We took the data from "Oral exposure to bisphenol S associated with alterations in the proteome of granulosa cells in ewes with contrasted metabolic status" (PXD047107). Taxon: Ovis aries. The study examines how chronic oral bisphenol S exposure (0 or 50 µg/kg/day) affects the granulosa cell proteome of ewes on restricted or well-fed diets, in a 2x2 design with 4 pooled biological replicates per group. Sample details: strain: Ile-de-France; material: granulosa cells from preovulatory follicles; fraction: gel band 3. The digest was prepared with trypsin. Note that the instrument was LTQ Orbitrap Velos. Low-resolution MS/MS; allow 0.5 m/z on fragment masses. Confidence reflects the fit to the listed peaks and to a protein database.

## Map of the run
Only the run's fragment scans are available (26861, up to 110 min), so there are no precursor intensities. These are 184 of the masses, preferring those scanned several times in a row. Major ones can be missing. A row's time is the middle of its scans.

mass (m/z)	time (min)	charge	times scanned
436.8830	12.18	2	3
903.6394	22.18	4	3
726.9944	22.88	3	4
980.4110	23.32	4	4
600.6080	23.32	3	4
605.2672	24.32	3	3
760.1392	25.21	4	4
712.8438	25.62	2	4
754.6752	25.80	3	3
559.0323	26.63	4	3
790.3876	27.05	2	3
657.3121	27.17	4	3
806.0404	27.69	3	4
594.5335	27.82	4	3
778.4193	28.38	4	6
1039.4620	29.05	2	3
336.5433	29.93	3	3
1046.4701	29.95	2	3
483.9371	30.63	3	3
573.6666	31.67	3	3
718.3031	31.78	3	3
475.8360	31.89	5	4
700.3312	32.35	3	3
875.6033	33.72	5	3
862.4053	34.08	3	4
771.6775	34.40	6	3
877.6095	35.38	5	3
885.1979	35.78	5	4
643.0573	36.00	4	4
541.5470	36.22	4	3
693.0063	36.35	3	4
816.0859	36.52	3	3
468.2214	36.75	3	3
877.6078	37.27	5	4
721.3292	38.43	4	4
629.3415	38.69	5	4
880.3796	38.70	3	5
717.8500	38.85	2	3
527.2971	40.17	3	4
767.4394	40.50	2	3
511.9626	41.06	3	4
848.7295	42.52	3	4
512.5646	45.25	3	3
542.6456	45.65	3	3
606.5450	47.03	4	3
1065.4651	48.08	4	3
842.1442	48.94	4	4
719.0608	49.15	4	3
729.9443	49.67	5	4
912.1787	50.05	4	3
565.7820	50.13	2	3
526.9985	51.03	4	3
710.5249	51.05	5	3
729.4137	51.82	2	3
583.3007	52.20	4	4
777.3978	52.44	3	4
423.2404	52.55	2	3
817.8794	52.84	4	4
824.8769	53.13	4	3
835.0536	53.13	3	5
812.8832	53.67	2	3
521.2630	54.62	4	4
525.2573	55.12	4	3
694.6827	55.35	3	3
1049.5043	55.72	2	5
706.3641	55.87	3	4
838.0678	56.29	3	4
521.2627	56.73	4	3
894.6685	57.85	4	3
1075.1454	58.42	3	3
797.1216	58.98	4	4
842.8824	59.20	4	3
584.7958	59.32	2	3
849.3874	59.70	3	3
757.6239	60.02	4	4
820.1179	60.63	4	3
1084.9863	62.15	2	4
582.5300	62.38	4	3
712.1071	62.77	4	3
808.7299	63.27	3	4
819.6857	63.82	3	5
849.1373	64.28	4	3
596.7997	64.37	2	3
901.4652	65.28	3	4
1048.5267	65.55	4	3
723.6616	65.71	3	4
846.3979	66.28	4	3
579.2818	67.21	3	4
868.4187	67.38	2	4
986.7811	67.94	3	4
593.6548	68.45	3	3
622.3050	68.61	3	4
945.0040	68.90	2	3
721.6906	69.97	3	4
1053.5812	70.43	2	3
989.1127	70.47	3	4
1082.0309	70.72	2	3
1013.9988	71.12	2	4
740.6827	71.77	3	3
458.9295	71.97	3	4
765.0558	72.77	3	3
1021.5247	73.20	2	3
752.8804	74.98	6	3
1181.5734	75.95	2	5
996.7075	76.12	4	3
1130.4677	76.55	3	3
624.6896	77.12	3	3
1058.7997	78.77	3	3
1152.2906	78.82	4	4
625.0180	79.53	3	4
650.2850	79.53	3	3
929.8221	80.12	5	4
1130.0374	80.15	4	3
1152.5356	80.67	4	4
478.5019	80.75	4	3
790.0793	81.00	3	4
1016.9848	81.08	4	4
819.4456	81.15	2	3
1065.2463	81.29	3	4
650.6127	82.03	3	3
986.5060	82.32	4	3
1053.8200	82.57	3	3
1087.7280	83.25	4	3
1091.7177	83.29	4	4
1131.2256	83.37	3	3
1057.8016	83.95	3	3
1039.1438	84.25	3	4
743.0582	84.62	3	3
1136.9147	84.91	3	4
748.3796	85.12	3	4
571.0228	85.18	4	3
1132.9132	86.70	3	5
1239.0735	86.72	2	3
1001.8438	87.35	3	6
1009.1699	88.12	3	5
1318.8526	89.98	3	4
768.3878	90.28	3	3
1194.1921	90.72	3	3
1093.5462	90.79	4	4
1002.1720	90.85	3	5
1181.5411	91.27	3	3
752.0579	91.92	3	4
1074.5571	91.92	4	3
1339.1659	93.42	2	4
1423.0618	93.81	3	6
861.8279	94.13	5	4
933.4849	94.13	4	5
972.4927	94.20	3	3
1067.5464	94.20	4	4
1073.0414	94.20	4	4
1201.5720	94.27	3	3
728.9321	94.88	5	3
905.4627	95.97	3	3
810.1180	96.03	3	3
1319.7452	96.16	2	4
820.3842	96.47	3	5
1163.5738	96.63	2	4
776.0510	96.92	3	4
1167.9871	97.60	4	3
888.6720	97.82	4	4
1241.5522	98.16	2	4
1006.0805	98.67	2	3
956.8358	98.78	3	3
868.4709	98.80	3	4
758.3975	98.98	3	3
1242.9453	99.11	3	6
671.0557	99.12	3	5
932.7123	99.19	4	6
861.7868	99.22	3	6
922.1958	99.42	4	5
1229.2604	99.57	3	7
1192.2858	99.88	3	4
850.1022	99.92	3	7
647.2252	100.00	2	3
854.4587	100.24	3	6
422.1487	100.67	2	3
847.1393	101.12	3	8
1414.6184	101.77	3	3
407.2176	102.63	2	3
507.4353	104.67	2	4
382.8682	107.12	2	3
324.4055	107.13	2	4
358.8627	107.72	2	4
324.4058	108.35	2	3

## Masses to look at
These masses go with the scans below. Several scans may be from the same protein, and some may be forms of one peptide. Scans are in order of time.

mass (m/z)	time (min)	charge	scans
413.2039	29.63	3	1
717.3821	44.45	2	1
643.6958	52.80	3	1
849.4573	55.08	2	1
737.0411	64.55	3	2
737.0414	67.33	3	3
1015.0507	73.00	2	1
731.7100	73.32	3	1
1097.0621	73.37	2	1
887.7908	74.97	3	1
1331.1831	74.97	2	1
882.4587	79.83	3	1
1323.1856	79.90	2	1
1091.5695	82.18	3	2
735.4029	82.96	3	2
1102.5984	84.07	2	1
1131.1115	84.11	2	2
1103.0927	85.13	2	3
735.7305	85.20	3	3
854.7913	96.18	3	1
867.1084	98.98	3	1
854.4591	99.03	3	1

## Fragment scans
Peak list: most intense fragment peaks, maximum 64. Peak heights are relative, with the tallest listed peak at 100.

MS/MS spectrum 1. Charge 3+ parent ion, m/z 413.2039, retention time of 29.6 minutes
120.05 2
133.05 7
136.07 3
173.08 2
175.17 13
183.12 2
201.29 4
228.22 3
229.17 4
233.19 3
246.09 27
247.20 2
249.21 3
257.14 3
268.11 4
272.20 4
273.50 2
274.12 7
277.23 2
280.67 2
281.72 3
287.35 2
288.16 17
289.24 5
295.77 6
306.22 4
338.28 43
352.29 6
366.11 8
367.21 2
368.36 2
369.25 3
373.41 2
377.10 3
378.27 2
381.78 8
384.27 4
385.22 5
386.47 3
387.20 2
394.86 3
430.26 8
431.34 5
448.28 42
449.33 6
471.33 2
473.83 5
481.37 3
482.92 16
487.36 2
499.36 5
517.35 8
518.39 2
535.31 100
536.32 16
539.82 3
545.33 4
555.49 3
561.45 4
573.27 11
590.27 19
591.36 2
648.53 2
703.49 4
Plausible peptides:
1. C[+57.0215]LRC[+57.0215]LSC[+57.0215]IR 99%
Protein: Uncharacterized protein (LOC114117619, A0AC11D390)
Peak annotations: 535.31 = y4+; 448.28 = y3+; 246.09 = a2+; 590.27 = b4+; 288.16 = y2+; 536.32 = y4+ M+1; 482.92 = y7++; 175.17 = y1+; 573.27 = b4-NH3+; 274.12 = b2+; 133.05 = a1+; 449.33 = y3+ M+1; 591.36 = b4+ M+1

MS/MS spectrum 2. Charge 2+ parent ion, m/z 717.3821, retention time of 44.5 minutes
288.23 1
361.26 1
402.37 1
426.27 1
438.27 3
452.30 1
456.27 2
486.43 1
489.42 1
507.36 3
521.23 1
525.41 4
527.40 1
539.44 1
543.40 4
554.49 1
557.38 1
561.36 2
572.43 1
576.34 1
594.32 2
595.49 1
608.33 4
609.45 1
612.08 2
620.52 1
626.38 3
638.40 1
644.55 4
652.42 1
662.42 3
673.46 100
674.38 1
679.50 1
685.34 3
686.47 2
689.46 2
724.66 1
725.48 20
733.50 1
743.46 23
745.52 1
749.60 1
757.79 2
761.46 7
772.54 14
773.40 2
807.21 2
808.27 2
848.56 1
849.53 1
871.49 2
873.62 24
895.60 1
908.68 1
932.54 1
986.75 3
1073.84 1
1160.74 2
Plausible peptides:
1. SSVSSLTVPSSNIR 99%
Protein: Uncharacterized protein (LOC114117619, A0AC11D390)
Peak annotations: 673.46 = y6+; 873.62 = y8+; 743.46 = b8-H2O+; 772.54 = y7+; 761.46 = b8+; 644.55 = b7-H2O+; 543.40 = b6-H2O+; 986.75 = y9+; 662.42 = b7+; 561.36 = b6+; 1160.74 = y11+; 773.40 = y7+ M+1; 674.38 = y6+ M+1

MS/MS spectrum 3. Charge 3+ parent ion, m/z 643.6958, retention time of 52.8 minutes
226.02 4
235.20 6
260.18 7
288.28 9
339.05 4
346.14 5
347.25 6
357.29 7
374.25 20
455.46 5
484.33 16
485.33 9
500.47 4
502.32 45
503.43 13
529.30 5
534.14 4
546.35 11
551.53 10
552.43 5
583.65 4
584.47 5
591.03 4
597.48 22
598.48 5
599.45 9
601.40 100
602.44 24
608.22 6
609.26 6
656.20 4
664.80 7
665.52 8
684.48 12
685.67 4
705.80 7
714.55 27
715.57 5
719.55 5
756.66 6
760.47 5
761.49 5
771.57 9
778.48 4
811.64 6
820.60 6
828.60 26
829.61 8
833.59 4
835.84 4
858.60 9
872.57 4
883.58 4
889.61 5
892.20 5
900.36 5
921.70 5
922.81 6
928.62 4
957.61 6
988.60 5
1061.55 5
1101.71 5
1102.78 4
Plausible peptides:
1. IRTIISSSNENLVQNLK 99%
Protein: Uncharacterized protein (LOC114117619, A0AC11D390)
Peak annotations: 601.40 = y5+; 502.32 = y4+; 714.55 = y6+; 828.60 = y7+; 602.44 = y5+ M+1; 597.48 = b5+; 374.25 = y3+; 484.33 = b4+ or y4-H2O+; 503.43 = y4+ M+1; 684.48 = b6+; 551.53 = b10++; 771.57 = b7+; 599.45 = b11-H2O++; 858.60 = b8+; 829.61 = y7+ M+1; 357.29 = y3-NH3+; 260.18 = y2+; 957.61 = y8+; 892.20 = b16++; 715.57 = y6+ M+1; 598.48 = b5+ M+1; 1101.71 = b10+; 685.67 = b6+ M+1; 778.48 = b14++

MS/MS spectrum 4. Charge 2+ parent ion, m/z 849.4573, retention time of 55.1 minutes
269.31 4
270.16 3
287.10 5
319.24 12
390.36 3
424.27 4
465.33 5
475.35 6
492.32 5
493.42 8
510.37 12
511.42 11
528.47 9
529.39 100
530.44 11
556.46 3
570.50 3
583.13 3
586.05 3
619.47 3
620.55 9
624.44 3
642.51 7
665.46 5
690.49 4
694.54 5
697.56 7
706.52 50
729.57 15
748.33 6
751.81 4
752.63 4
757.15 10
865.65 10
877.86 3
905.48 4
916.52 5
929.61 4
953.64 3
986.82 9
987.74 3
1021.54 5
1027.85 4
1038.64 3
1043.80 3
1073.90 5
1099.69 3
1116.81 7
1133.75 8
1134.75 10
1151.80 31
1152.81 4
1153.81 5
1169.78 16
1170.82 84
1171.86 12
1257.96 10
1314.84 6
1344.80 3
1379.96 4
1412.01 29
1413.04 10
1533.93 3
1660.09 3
Plausible peptides:
1. QGTPGSPSGSLSIPITAK 99%
Protein: Uncharacterized protein (LOC114117619, A0AC11D390)
Peak annotations: 529.39 = y5+; 1170.82 = y12+; 706.52 = y15++; 1151.80 = b13-H2O+; 1412.01 = y15+; 1169.78 = b13+; 729.57 = y7+; 1171.86 = y12+ M+1; 510.37 = b6-H2O+; 319.24 = y3+; 530.44 = y5+ M+1; 1257.96 = y13+; 757.15 = y16++; 1413.04 = y15+ M+1; 986.82 = y10+; 528.47 = b6+; 620.55 = y13-H2O++; 642.51 = y6+; 1314.84 = y14+; 1073.90 = y11+; 694.54 = b8-H2O+; 1153.81 = y12-NH3+; 287.10 = b3+; 1379.96 = b15+; 929.61 = y9+; 752.63 = b9-NH3+; 424.27 = b5-NH3+; 269.31 = b3-H2O+; 987.74 = y10+ M+1; 1038.64 = b12-H2O+; 1533.93 = b17-H2O+; 586.05 = y12++; 624.44 = y6-H2O+

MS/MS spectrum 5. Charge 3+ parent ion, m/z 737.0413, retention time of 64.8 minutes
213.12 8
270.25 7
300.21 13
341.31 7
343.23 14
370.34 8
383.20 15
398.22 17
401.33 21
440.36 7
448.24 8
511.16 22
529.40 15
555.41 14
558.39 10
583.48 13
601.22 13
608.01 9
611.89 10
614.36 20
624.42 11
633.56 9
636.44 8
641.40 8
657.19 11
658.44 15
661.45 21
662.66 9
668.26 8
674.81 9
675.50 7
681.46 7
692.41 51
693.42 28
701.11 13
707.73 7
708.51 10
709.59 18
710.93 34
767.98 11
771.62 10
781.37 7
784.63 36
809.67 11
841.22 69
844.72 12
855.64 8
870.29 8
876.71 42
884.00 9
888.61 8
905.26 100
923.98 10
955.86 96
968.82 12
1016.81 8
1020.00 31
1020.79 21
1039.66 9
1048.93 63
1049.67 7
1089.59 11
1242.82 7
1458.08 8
Plausible peptides:
1. IGETGALM[+15.9949]VVIGEC[+57.0215]TYRPAR 99%
Protein: Uncharacterized protein (LOC114117619, A0AC11D390)
Peak annotations: 905.26 = y16++; 955.86 = y17++; 841.22 = y14++; 1048.93 = y19++; 876.71 = y15++; 784.63 = y13++; 710.93 = y12++; 1020.00 = y18++; 401.33 = b4+; 661.45 = y11++; 614.36 = a7+; 529.40 = b6+; 383.20 = b4-H2O+; 343.23 = y3+; 300.21 = b3+; 624.42 = b7-H2O+; 611.89 = y10++; 1039.66 = y19-H2O++; 888.61 = b9+; 440.36 = b5-H2O+

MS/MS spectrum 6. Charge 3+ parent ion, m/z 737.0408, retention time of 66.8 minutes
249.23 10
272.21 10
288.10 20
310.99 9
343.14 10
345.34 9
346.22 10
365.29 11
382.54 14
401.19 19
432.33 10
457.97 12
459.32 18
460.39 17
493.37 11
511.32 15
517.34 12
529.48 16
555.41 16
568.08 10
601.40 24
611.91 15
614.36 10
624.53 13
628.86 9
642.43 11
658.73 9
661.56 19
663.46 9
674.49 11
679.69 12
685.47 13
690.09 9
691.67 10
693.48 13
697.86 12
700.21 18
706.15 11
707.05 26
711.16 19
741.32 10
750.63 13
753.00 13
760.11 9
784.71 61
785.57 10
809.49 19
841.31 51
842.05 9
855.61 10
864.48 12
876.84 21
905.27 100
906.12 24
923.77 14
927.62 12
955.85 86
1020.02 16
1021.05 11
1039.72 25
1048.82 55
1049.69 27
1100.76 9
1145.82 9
Same precursor as scan 5, but 2 min later. The peaks in common include scan 5's y11++, y12++, y13++, y14++, y15++, y16++, y17++ and y19++.
Plausible peptides:
1. IGETGALM[+15.9949]VVIGEC[+57.0215]TYRPAR 99%
Protein: Uncharacterized protein (LOC114117619, A0AC11D390)
Peak annotations: 905.27 = y16++; 955.85 = y17++; 784.71 = y13++; 1048.82 = y19++; 841.31 = y14++; 876.84 = y15++; 711.16 = y12++; 661.56 = y11++; 401.19 = b4+; 529.48 = b6+; 611.91 = y10++; 511.32 = b6-H2O+; 923.77 = y7+; 382.54 = y6++; 624.53 = b7-H2O+; 642.43 = b7+; 1100.76 = b11+

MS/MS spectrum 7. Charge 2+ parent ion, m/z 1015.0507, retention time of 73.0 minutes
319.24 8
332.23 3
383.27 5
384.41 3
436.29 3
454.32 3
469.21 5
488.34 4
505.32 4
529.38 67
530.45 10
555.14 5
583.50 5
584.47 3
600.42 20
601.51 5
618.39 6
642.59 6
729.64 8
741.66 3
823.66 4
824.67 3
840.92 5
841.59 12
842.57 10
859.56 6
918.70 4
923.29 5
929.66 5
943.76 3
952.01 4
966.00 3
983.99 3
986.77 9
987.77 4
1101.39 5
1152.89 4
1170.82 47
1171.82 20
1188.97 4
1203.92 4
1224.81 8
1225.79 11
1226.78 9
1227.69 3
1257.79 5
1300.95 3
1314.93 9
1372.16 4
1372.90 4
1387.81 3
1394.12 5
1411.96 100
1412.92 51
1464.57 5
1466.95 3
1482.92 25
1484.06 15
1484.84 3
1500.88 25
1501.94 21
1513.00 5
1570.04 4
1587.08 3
Against scan 4, this peptide measures about 331.19 Da heavier. Recurring here: scan 4's y6+, y7+, y9+, y10+, y12+, y13+, y14+ and y15+. Moved by the same mass: scan 4's b3+ to 618.39 (b6+ here), b6+ to 859.56 (b9+ here), b13+ to 1500.88 (b16+ here).
Plausible peptides:
1. IAFQGTPGSPSGSLSIPITAK 99%
Protein: Uncharacterized protein (LOC114117619, A0AC11D390)
Peak annotations: 1411.96 = y15+; 529.38 = y5+; 1412.92 = y15+ M+1; 1170.82 = y12+; 1500.88 = b16+; 1482.92 = b16-H2O+; 1501.94 = b16+ M+1; 600.42 = b6-H2O+; 1171.82 = y12+ M+1; 1484.06 = b16-H2O+ M+1; 841.59 = b9-H2O+; 530.45 = y5+ M+1; 1314.93 = y14+; 986.77 = y10+; 729.64 = y7+; 319.24 = y3+; 642.59 = y6+; 859.56 = b9+; 618.39 = b6+; 923.29 = y19++; 1513.00 = y16+; 929.66 = y9+; 1257.79 = y13+; 1152.89 = y12-H2O+; 987.77 = y10+ M+1; 332.23 = b3+; 1300.95 = b14+; 1387.81 = b15+

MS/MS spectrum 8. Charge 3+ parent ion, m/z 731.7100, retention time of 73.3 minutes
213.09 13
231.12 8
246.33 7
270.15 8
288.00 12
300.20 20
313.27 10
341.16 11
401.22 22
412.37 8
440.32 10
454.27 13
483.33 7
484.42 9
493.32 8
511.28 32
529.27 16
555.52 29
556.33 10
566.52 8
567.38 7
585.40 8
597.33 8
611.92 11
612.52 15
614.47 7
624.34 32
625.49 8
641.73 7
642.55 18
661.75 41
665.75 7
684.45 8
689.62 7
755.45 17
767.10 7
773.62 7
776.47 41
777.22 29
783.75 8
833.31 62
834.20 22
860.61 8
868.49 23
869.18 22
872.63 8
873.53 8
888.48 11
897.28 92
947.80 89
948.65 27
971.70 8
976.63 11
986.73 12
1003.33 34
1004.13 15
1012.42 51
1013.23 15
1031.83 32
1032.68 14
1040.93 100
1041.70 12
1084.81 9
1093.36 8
Relative to scan 6, the neutral mass is about 15.99 Da lighter. The peaks in common include scan 6's b4+, b6+, b7+, y10++ and y11++. Moved by the same mass, divided by the ion's charge: that scan's b11+ to 1084.81, y13++ to 776.47, y14++ to 833.31, y15++ to 868.49, y16++ to 897.28.
Plausible peptides:
1. IGETGALMVVIGEC[+57.0215]TYRPAR 99%
Protein: Uncharacterized protein (LOC114117619, A0AC11D390)
Peak annotations: 1040.93 = y19++; 897.28 = y16++; 947.80 = y17++; 833.31 = y14++; 1012.42 = y18++; 661.75 = y11++; 776.47 = y13++; 624.34 = b7-H2O+; 511.28 = b6-H2O+; 555.52 = y9++; 868.49 = y15++; 401.22 = b4+; 300.20 = b3+; 642.55 = b7+; 755.45 = b8-H2O+; 529.27 = b6+; 611.92 = y10++; 440.32 = b5-H2O+; 1084.81 = b11+; 971.70 = b10+; 625.49 = b7-H2O+ M+1; 872.63 = b9+; 246.33 = y2+; 773.62 = b8+; 614.47 = a7+

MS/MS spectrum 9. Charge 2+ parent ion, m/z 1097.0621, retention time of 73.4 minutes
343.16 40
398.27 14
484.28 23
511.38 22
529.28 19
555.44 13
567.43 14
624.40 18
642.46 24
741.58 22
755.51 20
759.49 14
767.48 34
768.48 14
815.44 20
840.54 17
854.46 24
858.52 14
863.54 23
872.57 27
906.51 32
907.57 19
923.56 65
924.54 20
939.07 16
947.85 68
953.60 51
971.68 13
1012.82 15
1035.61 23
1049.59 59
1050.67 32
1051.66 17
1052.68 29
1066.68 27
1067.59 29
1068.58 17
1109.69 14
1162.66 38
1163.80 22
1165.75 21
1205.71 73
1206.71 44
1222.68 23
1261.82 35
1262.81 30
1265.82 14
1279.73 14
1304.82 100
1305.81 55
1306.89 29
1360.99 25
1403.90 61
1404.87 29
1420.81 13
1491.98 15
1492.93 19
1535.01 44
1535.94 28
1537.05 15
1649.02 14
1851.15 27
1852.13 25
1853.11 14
The same neutral mass as scan 8, in a different charge state and at about the same time. Recurring here: scan 8's b6+, b7+, b9+, b10+ and y17++.
Plausible peptides:
1. IGETGALMVVIGEC[+57.0215]TYRPAR 98%
Protein: Uncharacterized protein (LOC114117619, A0AC11D390)
Peak annotations: 947.85 = y17++; 923.56 = y7+; 953.60 = b10-H2O+; 343.16 = y3+; 906.51 = y7-NH3+; 1052.68 = y8+; 872.57 = b9+; 1851.15 = b17+; 1066.68 = b11-H2O+; 1852.13 = b17+ M+1; 642.46 = b7+; 854.46 = b9-H2O+; 1035.61 = y8-NH3+; 1222.68 = y10+; 511.38 = b6-H2O+; 755.51 = b8-H2O+; 924.54 = y7+ M+1; 529.28 = b6+; 907.57 = y7-NH3+ M+1; 624.40 = b7-H2O+; 1109.69 = y9+; 1420.81 = y12+; 971.68 = b10+

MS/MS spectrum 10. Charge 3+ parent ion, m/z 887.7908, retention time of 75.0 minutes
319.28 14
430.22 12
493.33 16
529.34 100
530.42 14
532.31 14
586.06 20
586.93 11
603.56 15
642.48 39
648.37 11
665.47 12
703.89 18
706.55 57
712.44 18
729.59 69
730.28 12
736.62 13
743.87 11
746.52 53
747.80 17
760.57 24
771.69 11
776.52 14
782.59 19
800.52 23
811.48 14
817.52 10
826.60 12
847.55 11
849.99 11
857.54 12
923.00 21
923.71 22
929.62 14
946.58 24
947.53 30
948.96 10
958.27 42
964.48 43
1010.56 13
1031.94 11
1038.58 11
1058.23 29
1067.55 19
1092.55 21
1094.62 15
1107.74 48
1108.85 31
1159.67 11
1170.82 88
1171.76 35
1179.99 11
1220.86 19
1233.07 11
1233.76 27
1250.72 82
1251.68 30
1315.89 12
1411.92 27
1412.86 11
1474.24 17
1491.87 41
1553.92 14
Relative to scan 7, the neutral mass is about 632.26 Da heavier. Recurring here: that scan's y3+, y5+, y6+, y7+, y9+, y12+, y15+ and y19++. Moved by the same mass: scan 7's b3+ to 964.48 (b9+ here), b6+ to 1250.72 (b12+ here), b9+ to 1491.87 (b15+ here).
Plausible peptides:
1. SINM[+15.9949]GNIAFQGTPGSPSGSLSIPITAK 90%
Protein: Uncharacterized protein (LOC114117619, A0AC11D390)
Peak annotations: 529.34 = y5+; 1170.82 = y12+; 1250.72 = b12+; 729.59 = y7+; 706.55 = y15++; 746.52 = b7+ or b15++; 964.48 = b9+; 958.27 = b20-H2O++; 1491.87 = b15+; 642.48 = y6+; 1171.76 = y12+ M+1; 947.53 = b9-NH3+; 1251.68 = b12+ M+1; 1058.23 = b22-H2O++; 1233.76 = b12-NH3+; 1411.92 = y15+; 946.58 = b9-H2O+; 800.52 = b8-NH3+; 923.00 = y19++; 1092.55 = b10+; 586.06 = y12++; 530.42 = y5+ M+1; 929.62 = y9+; 319.28 = y3+; 1010.56 = b21++; 665.47 = b13-H2O++; 1412.86 = y15+ M+1; 817.52 = b8+

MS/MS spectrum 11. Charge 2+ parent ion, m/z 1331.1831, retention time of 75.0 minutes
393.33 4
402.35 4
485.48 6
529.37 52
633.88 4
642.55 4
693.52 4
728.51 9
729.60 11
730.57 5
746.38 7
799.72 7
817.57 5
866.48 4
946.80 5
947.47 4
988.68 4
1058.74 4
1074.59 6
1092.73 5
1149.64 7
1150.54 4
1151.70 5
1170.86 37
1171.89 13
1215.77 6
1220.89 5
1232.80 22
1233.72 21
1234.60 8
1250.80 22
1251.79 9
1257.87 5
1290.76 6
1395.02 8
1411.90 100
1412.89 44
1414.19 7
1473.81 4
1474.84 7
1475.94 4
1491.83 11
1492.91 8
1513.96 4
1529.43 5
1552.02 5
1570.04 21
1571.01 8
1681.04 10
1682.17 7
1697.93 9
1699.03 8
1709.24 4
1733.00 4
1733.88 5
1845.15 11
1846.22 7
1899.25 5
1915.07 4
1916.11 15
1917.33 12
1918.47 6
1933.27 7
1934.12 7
The same neutral mass as scan 10, at another charge and at about the same time. Recurring here: scan 10's b10+, b12+, b15+, y5+, y6+, y7+, y12+ and y15+.
Plausible peptides:
1. SINM[+15.9949]GNIAFQGTPGSPSGSLSIPITAK 90%
Protein: Uncharacterized protein (LOC114117619, A0AC11D390)
Peak annotations: 1411.90 = y15+; 529.37 = y5+; 1412.89 = y15+ M+1; 1170.86 = y12+; 1232.80 = b12-H2O+; 1250.80 = b12+; 1570.04 = y17+; 1916.11 = y20+; 1171.89 = y12+ M+1; 1491.83 = b15+; 1845.15 = y19+; 729.60 = y7+; 1681.04 = y18-NH3+; 728.51 = b7-H2O+; 1697.93 = y18+; 1251.79 = b12+ M+1; 1492.91 = b15+ M+1; 1571.01 = y17+ M+1; 1699.03 = y18+ M+1; 1395.02 = y15-NH3+; 1846.22 = y19+ M+1; 1682.17 = y18-NH3+ M+1; 1149.64 = b11+; 1474.84 = b15-NH3+; 1933.27 = b20+; 1934.12 = b20+ M+1; 746.38 = b7+; 1074.59 = b10-H2O+; 817.57 = b8+; 1899.25 = y20-NH3+; 1092.73 = b10+; 1257.87 = y13+; 1552.02 = y17-H2O+; 1733.88 = b18+ M+1; 730.57 = y7+ M+1; 1733.00 = b18+; 1473.81 = b15-H2O+; 1150.54 = b11+ M+1; 642.55 = y6+; 947.47 = b9-NH3+; 1915.07 = b20-H2O+; 1475.94 = b15-NH3+ M+1

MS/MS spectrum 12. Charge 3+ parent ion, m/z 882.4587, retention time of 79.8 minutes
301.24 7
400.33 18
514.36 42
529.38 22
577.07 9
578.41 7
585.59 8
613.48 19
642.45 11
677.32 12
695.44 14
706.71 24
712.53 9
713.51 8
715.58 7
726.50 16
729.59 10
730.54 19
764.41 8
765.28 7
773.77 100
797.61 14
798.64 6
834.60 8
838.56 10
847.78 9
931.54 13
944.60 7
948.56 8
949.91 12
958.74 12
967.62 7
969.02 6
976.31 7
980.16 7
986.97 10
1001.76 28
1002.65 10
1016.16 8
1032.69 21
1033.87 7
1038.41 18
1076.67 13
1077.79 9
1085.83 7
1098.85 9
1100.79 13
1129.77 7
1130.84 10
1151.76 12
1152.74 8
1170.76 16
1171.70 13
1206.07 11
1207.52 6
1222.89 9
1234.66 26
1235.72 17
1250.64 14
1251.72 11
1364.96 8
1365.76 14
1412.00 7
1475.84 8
Compared with scan 10, the neutral mass is about 16.00 Da lighter. Shared peaks include that scan's y5+, y6+, y12+, y15+ and y15++. Shifted by that mass: scan 10's b9+ to 948.56, b10+ to 1076.67, b12+ to 1234.66, b15+ to 1475.84.
Plausible peptides:
1. SINMGNIAFQGTPGSPSGSLSIPITAK 90%
Protein: Uncharacterized protein (LOC114117619, A0AC11D390)
Peak annotations: 1234.66 = b12+; 706.71 = y15++; 529.38 = y5+; 730.54 = b7+; 1235.72 = b12+ M+1; 1170.76 = y12+; 931.54 = b9-NH3+; 1076.67 = b10+; 1100.79 = y23++; 1171.70 = y12+ M+1; 958.74 = y20++; 642.45 = y6+; 729.59 = y7+ or b15-H2O++; 712.53 = y7-NH3+; 1077.79 = b10+ M+1; 1098.85 = b23-H2O++; 1475.84 = b15+; 948.56 = b9+; 301.24 = y3-H2O+; 1412.00 = y15+

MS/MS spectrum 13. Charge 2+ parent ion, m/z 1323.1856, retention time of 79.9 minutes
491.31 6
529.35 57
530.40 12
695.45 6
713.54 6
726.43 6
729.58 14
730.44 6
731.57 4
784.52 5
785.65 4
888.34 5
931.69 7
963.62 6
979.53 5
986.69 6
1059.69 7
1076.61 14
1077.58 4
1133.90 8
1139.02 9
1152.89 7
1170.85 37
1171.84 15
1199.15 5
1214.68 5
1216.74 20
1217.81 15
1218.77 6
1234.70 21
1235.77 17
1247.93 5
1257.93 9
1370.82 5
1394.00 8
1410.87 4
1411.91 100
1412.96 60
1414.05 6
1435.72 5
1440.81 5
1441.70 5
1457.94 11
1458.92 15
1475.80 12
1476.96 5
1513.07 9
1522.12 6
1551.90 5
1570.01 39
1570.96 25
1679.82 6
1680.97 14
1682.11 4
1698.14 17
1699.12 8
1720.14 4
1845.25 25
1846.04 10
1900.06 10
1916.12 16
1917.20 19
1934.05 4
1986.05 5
The same neutral mass as scan 12, at another charge and at about the same time. Shared peaks include scan 12's b7+, b10+, b12+, b15+, y5+, y12+ and y15+.
Plausible peptides:
1. SINMGNIAFQGTPGSPSGSLSIPITAK 90%
Protein: Uncharacterized protein (LOC114117619, A0AC11D390)
Peak annotations: 1411.91 = y15+; 1412.96 = y15+ M+1; 529.35 = y5+; 1570.01 = y17+; 1170.85 = y12+; 1845.25 = y19+; 1570.96 = y17+ M+1; 1234.70 = b12+; 1216.74 = b12-H2O+; 1917.20 = y20+ M+1; 1235.77 = b12+ M+1; 1698.14 = y18+; 1916.12 = y20+; 1458.92 = b15-NH3+; 1217.81 = b12-H2O+ M+1; 1171.84 = y12+ M+1; 1076.61 = b10+; 729.58 = y7+; 1680.97 = y18-NH3+; 1475.80 = b15+; 530.40 = y5+ M+1; 1457.94 = b15-H2O+; 1900.06 = b20-NH3+; 1513.07 = y16+; 1257.93 = y13+; 1699.12 = y18+ M+1; 1394.00 = y15-H2O+; 931.69 = b9-NH3+; 1152.89 = y12-H2O+; 1059.69 = b10-NH3+; 713.54 = b7-NH3+; 986.69 = y10+; 730.44 = b7+; 1370.82 = b14-H2O+; 784.52 = b8-NH3+; 1986.05 = b21-H2O+; 1476.96 = b15+ M+1; 1551.90 = y17-H2O+; 1682.11 = y18-NH3+ M+1; 1077.58 = b10+ M+1

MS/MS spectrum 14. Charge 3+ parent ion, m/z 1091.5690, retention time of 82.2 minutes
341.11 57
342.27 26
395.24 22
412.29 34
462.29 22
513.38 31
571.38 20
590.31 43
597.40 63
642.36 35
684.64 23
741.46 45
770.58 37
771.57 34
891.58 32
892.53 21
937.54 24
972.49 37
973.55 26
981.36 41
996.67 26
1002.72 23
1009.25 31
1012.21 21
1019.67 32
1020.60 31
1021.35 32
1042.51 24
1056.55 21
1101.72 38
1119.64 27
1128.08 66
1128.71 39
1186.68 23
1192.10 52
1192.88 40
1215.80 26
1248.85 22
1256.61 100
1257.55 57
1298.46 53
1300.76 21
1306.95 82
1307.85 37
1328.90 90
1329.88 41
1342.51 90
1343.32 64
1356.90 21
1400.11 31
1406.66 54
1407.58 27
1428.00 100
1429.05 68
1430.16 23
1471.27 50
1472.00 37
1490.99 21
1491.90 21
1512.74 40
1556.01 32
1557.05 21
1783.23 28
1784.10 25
Relative to scan 3, the neutral mass is about 1343.62 Da heavier. Recurring here: that scan's b5+, b6+ and b10+.
Plausible peptides:
1. IRTIISSSNENLVQNLKETLQETAQETVN 99%
Protein: Uncharacterized protein (LOC114117619, A0AC11D390)
Peak annotations: 1256.61 = b22++; 1428.00 = b13+; 1342.51 = b24++; 1328.90 = b12+; 1306.95 = b23++; 1429.05 = b13+ M+1; 1128.08 = b20++; 597.40 = b5+; 1406.66 = b25++; 1192.10 = b21++; 590.31 = y5+; 1329.88 = b12+ M+1; 1101.72 = b10+; 1556.01 = b14+; 1019.67 = y9+; 891.58 = y8+; 1783.23 = b16+; 1215.80 = b11+; 1784.10 = b16+ M+1; 684.64 = b6+; 462.29 = y4+; 1491.90 = y13+ M+1; 1557.05 = b14+ M+1; 1490.99 = y13+; 892.53 = y8+ M+1; 1300.76 = a12+

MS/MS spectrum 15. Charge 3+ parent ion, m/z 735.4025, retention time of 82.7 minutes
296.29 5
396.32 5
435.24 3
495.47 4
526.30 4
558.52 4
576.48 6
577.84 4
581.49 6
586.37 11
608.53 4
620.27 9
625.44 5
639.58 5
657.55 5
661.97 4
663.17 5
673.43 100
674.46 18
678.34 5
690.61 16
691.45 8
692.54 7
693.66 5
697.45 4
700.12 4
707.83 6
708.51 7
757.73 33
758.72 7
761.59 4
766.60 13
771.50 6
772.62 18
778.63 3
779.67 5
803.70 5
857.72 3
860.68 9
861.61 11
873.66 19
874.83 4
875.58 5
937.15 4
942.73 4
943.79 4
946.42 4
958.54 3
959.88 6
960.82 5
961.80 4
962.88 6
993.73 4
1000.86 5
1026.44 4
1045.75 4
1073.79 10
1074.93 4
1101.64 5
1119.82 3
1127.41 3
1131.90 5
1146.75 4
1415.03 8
Compared with scan 2, this peptide measures about 770.44 Da heavier. Recurring here: scan 2's y6+, y7+ and y8+.
Plausible peptides:
1. ISLPFVNSSVSSLTVPSSNIR 99%
Protein: Uncharacterized protein (LOC114117619, A0AC11D390)
Peak annotations: 673.43 = y6+; 757.73 = b15-H2O++; 873.66 = y8+; 772.62 = y7+; 674.46 = y6+ M+1; 766.60 = b15++; 1073.79 = y10+; 771.50 = b7+; 576.48 = y5+; 657.55 = b6+; 639.58 = b6-H2O+; 1131.90 = b11+; 1074.93 = y10+ M+1; 558.52 = b5+; 874.83 = y8+ M+1

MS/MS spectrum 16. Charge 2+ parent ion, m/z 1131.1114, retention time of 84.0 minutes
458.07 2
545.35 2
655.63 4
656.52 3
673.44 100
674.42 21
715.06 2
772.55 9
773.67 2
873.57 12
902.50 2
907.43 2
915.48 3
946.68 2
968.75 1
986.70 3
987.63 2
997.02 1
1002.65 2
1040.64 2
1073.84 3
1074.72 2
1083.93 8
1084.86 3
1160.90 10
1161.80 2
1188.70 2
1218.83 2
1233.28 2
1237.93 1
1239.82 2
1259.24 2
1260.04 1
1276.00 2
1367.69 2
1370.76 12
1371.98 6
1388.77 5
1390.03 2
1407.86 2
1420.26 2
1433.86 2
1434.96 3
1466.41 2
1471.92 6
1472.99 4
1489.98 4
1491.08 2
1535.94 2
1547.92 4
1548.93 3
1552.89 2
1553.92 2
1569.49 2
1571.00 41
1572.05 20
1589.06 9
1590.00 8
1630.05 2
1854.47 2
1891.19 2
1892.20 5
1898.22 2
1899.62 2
Compared with scan 15, the neutral mass is about 57.02 Da heavier. Shared peaks include that scan's y6+, y7+ and y8+.
Plausible peptides:
1. [+57.0215]-ISLPFVNSSVSSLTVPSSNIR 65%
Protein: Uncharacterized protein (LOC114117619, A0AC11D390), if the peptide is right
Peak annotations: 673.44 = y6+; 1571.00 = b15-H2O+; 674.42 = y6+ M+1; 873.57 = y8+; 1370.76 = b13-H2O+; 1160.90 = y11+; 772.55 = y7+; 1589.06 = b15+; 1083.93 = b10-H2O+; 1590.00 = b15+ M+1; 1471.92 = b14-H2O+; 1388.77 = b13+; 1547.92 = y15+; 1489.98 = b14+; 655.63 = y6-H2O+; 1548.93 = y15+ M+1; 986.70 = y9+; 1084.86 = b10-H2O+ M+1; 915.48 = b8+; 1002.65 = b9+; 1630.05 = y16-NH3+; 1276.00 = b12+; 987.63 = y9+ M+1; 1491.08 = b14+ M+1; 1161.80 = y11+ M+1; 773.67 = y7+ M+1

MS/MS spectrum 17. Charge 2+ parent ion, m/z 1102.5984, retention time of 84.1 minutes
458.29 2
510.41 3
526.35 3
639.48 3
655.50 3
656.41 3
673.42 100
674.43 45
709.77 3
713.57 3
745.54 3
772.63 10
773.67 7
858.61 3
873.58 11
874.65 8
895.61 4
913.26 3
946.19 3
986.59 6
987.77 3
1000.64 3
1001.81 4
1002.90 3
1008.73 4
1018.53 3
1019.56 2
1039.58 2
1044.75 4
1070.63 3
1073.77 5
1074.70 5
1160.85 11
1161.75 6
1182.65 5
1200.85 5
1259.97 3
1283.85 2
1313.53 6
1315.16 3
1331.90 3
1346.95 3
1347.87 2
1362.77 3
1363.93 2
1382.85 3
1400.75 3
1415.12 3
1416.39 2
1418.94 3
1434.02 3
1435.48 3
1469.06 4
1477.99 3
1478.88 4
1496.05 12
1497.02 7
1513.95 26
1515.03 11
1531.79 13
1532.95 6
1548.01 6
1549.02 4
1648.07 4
Same neutral mass as scan 15, at another charge. Shared peaks include that scan's y6+, y7+, y8+ and y10+.
Plausible peptides:
1. ISLPFVNSSVSSLTVPSSNIR 99%
Protein: Uncharacterized protein (LOC114117619, A0AC11D390)
Peak annotations: 673.42 = y6+; 674.43 = y6+ M+1; 1513.95 = b15-H2O+; 1531.79 = b15+; 1160.85 = y11+; 873.58 = y8+; 772.63 = y7+; 986.59 = y9+; 1548.01 = y15+; 1532.95 = b15+ M+1; 1161.75 = y11+ M+1; 1073.77 = y10+; 1200.85 = b12-H2O+; 1549.02 = y15+ M+1; 1044.75 = b10+; 987.77 = y9+ M+1; 1434.02 = y14+; 1331.90 = b13+; 655.50 = y6-H2O+; 946.19 = y18++; 1346.95 = y13+; 1259.97 = y12+; 858.61 = b8+; 639.48 = b6-H2O+; 1347.87 = y13+ M+1

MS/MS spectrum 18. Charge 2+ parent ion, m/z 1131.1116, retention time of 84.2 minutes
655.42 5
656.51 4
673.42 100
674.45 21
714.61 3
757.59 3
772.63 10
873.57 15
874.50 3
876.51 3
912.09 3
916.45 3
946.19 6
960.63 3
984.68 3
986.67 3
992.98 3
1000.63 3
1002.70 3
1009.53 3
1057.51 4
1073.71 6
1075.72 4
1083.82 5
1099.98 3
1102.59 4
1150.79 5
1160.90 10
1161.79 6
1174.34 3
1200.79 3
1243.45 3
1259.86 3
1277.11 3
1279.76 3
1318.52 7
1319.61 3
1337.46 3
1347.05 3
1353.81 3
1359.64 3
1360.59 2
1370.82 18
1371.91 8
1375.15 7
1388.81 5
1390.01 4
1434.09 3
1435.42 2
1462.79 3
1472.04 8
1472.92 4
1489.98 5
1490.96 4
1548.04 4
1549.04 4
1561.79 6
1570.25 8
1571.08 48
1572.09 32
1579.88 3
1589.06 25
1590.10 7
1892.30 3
Relative to scan 15, this peptide measures about 57.02 Da heavier. Shared peaks include scan 15's y6+, y7+ and y8+. Shifted by that mass: scan 15's b6+ to 714.61.
Plausible peptides:
1. [+57.0215]-ISLPFVNSSVSSLTVPSSNIR 70%
Protein: Uncharacterized protein (LOC114117619, A0AC11D390), if the peptide is right
Peak annotations: 673.42 = y6+; 1571.08 = b15-H2O+; 1572.09 = b15-H2O+ M+1; 1589.06 = b15+; 674.45 = y6+ M+1; 1370.82 = b13-H2O+; 873.57 = y8+; 772.63 = y7+; 1160.90 = y11+; 1472.04 = b14-H2O+; 1590.10 = b15+ M+1; 1161.79 = y11+ M+1; 946.19 = y18++; 1388.81 = b13+; 1489.98 = b14+; 1083.82 = b10-H2O+; 655.42 = y6-H2O+; 1549.04 = y15+ M+1; 1548.04 = y15+; 1490.96 = b14+ M+1; 984.68 = b9-H2O+; 1347.05 = y13+; 1002.70 = b9+; 874.50 = y8+ M+1; 714.61 = b6+; 1259.86 = y12+; 1434.09 = y14+; 986.67 = y9+

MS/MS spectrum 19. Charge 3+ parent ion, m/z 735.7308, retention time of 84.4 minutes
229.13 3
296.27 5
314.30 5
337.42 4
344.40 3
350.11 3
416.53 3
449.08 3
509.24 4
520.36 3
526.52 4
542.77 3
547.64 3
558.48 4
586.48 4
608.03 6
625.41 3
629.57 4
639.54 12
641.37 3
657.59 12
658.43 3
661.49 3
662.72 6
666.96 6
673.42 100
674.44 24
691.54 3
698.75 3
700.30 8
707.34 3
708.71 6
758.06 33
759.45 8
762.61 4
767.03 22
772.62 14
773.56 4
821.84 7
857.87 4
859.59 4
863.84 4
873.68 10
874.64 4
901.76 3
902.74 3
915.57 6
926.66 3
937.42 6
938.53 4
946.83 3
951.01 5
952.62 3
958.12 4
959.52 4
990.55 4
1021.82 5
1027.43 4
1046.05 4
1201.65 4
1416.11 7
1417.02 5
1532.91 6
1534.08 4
Relative to scan 15, the neutral mass is about 0.98 Da heavier. The peaks in common include scan 15's b6+, b15++, y6+ and y8+.
Plausible peptides:
1. ISLPFVN[+0.9840]SSVSSLTVPSSNIR 80%
Protein: Uncharacterized protein (LOC114117619, A0AC11D390), if the peptide is right
Peak annotations: 673.42 = y6+; 758.06 = b15-H2O++; 674.44 = y6+ M+1; 767.03 = b15++; 772.62 = y7+ or b7+; 657.59 = b6+; 639.54 = b6-H2O+; 873.68 = y8+; 1532.91 = b15+; 314.30 = b3+; 296.27 = b3-H2O+; 1534.08 = b15+ M+1; 629.57 = a6+; 874.64 = y8+ M+1; 337.42 = y6++; 859.59 = b8+; 658.43 = b6+ M+1

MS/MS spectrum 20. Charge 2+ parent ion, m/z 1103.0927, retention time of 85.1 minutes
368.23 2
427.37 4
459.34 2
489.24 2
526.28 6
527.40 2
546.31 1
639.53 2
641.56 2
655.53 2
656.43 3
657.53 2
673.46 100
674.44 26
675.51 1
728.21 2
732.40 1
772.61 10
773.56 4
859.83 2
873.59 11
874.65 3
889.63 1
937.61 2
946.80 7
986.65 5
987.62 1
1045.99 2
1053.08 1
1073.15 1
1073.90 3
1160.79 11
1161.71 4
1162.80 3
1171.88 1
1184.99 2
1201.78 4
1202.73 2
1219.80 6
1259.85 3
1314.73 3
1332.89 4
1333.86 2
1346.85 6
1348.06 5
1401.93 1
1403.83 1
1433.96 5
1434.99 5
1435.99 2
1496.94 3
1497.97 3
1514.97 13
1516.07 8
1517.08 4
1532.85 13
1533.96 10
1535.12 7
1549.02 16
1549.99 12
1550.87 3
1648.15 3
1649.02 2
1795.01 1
Against scan 15, the neutral mass is about 0.99 Da heavier. Shared peaks include that scan's y6+, y8+ and y10+.
Plausible peptides:
1. ISLPFVN[+0.9840]SSVSSLTVPSSNIR 85%
Protein: Uncharacterized protein (LOC114117619, A0AC11D390)
Peak annotations: 673.46 = y6+; 674.44 = y6+ M+1; 1549.02 = y15+; 1532.85 = b15+; 1514.97 = b15-H2O+; 1549.99 = y15+ M+1; 873.59 = y8+; 1160.79 = y11+; 772.61 = y7+ or b7+; 1533.96 = b15+ M+1; 1346.85 = y13+; 1219.80 = b12+; 986.65 = y9+; 1332.89 = b13+; 1161.71 = y11+ M+1; 1201.78 = b12-H2O+; 1073.90 = y10+; 874.65 = y8+ M+1; 656.43 = y6-NH3+; 1259.85 = y12+; 1648.15 = y16+; 1314.73 = b13-H2O+; 639.53 = b6-H2O+; 1333.86 = b13+ M+1; 655.53 = y6-H2O+; 1649.02 = y16+ M+1; 987.62 = y9+ M+1

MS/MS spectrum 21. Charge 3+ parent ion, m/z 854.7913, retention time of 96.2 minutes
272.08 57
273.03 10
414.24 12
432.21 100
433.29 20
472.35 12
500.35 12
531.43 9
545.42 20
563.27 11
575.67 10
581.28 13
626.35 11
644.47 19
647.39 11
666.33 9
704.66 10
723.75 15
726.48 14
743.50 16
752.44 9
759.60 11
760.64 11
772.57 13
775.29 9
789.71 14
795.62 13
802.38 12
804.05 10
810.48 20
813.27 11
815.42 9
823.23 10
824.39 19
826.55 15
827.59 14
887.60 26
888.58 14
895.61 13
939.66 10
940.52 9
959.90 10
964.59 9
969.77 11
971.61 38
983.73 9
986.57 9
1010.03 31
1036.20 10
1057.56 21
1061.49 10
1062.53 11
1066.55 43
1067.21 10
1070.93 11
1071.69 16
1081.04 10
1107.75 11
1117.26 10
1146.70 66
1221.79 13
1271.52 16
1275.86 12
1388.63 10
Plausible peptides:
1. QTVTTLVN[+0.9840]LVETYLVQDVLC[+57.0215]PR 75%
2. QTVTTLVNLVETYLVQDVLC[+57.0215]PR isolated at M+1 15%
Either deamidation, or the instrument picked a heavier isotope.
Protein: Uncharacterized protein (LOC114117619, A0AC11D390)
Peak annotations, assuming the first: 432.21 = y3+; 272.08 = y2+; 1066.55 = b19++; 971.61 = b9+; 1010.03 = b18++; 887.60 = y7+; 545.42 = y4+; 433.29 = y3+ M+1; 644.47 = y5+ or b6+; 743.50 = b7+; 888.58 = y7+ M+1; 726.48 = b7-NH3+; 414.24 = y3-H2O+; 759.60 = y6+; 626.35 = b6-H2O+ or y5-H2O+; 1067.21 = y18++; 531.43 = b5+; 986.57 = y8+

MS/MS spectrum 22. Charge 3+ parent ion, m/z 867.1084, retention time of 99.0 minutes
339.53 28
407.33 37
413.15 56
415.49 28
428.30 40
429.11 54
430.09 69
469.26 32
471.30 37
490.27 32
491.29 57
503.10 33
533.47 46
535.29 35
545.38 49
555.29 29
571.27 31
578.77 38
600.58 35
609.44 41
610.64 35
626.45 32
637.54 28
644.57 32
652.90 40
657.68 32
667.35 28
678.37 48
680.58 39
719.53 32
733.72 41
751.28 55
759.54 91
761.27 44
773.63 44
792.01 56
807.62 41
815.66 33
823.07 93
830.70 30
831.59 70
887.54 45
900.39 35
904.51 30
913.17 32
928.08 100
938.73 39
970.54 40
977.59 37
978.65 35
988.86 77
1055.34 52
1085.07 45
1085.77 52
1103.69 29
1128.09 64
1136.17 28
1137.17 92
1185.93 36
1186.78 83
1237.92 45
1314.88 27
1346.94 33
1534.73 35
Plausible peptides:
1. QTVTTLVNLVETYLVQDVLC[+57.0215]PR, carrying a calcium ion in place of two protons (+37.947 Da) at an undetermined site 40%
Protein: Uncharacterized protein (LOC114117619, A0AC11D390), if the peptide is right
Peak annotations: 759.54 = y6+; 751.28 = b13++; 1085.77 = y18++; 545.38 = y4+; 887.54 = y7+; 807.62 = b14++; 970.54 = b9+; 1185.93 = y20++; 815.66 = y13++; 626.45 = y5-H2O+ or b6-H2O+; 644.57 = y5+ or b6+; 1136.17 = y19++

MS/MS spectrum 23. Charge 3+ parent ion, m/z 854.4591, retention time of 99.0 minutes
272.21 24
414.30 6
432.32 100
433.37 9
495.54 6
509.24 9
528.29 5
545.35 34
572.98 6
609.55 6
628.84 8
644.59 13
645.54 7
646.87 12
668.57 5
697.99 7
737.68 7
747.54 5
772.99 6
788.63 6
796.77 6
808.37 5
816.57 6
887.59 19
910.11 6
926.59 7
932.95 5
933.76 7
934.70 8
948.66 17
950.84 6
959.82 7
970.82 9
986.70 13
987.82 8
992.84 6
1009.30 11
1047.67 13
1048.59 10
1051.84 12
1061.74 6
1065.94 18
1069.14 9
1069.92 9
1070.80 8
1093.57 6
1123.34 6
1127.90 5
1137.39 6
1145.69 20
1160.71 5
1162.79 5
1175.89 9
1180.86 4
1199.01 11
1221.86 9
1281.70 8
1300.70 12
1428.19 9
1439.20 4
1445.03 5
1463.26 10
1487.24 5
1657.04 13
Plausible peptides:
1. QTVTTLVNLVETYLVQDVLC[+57.0215]PR 99%
Protein: Uncharacterized protein (LOC114117619, A0AC11D390)
Peak annotations: 432.32 = y3+; 545.35 = y4+; 272.21 = y2+; 1145.69 = b20++; 887.59 = y7+; 1065.94 = b19++; 644.59 = y5+ or b6+; 1657.04 = b15-H2O+; 986.70 = y8+; 1051.84 = b10-H2O+; 1009.30 = b18++; 1199.01 = b11+; 970.82 = b9+; 1069.92 = b10+; 433.37 = y3+ M+1; 987.82 = y8+ M+1; 910.11 = y15++; 796.77 = y13++; 414.30 = y3-H2O+; 788.63 = b14++; 1445.03 = b13-H2O+; 1180.86 = b11-H2O+

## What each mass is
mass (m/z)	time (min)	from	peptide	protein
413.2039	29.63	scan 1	C[+57.0215]LRC[+57.0215]LSC[+57.0215]IR	Uncharacterized protein (A0AC11D390)
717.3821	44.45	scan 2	SSVSSLTVPSSNIR	Uncharacterized protein (A0AC11D390)
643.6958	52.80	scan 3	IRTIISSSNENLVQNLK	Uncharacterized protein (A0AC11D390)
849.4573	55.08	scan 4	QGTPGSPSGSLSIPITAK	Uncharacterized protein (A0AC11D390)
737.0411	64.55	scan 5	IGETGALM[+15.9949]VVIGEC[+57.0215]TYRPAR	Uncharacterized protein (A0AC11D390)
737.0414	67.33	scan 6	IGETGALM[+15.9949]VVIGEC[+57.0215]TYRPAR	Uncharacterized protein (A0AC11D390)
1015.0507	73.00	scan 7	IAFQGTPGSPSGSLSIPITAK	Uncharacterized protein (A0AC11D390)
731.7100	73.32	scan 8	IGETGALMVVIGEC[+57.0215]TYRPAR	Uncharacterized protein (A0AC11D390)
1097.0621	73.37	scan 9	IGETGALMVVIGEC[+57.0215]TYRPAR	Uncharacterized protein (A0AC11D390)
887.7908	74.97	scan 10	SINM[+15.9949]GNIAFQGTPGSPSGSLSIPITAK	Uncharacterized protein (A0AC11D390)
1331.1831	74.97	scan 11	SINM[+15.9949]GNIAFQGTPGSPSGSLSIPITAK	Uncharacterized protein (A0AC11D390)
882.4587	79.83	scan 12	SINMGNIAFQGTPGSPSGSLSIPITAK	Uncharacterized protein (A0AC11D390)
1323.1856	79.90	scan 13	SINMGNIAFQGTPGSPSGSLSIPITAK	Uncharacterized protein (A0AC11D390)
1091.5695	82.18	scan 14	IRTIISSSNENLVQNLKETLQETAQETVN	Uncharacterized protein (A0AC11D390)
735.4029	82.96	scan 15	ISLPFVNSSVSSLTVPSSNIR	Uncharacterized protein (A0AC11D390)
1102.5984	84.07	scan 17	ISLPFVNSSVSSLTVPSSNIR	Uncharacterized protein (A0AC11D390)
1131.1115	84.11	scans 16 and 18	[+57.0215]-ISLPFVNSSVSSLTVPSSNIR (uncertain)	Uncharacterized protein (A0AC11D390), if the peptide is right
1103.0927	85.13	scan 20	ISLPFVN[+0.9840]SSVSSLTVPSSNIR	Uncharacterized protein (A0AC11D390)
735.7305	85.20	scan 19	ISLPFVN[+0.9840]SSVSSLTVPSSNIR (uncertain)	Uncharacterized protein (A0AC11D390), if the peptide is right
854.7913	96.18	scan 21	QTVTTLVN[+0.9840]LVETYLVQDVLC[+57.0215]PR (uncertain)	Uncharacterized protein (A0AC11D390)
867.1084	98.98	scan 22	QTVTTLVNLVETYLVQDVLC[+57.0215]PR with a calcium ion in place of two protons (+37.947 Da) (unlocalised) (only a guess)	Uncharacterized protein (A0AC11D390), if the peptide is right
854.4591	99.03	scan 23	QTVTTLVNLVETYLVQDVLC[+57.0215]PR	Uncharacterized protein (A0AC11D390)

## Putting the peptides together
- Scans 1, 2, 3, 4, 5, 6, 7, 8, 9, 10, 11, 12, 13, 14, 15, 17, 20, 21 and 23: 10 peptides of Uncharacterized protein (LOC114117619, A0AC11D390). These scans cover residues 170-178, 183-209 and 237-328 of its 328 residues. Scans 16, 18, 19 and 22 may belong here too.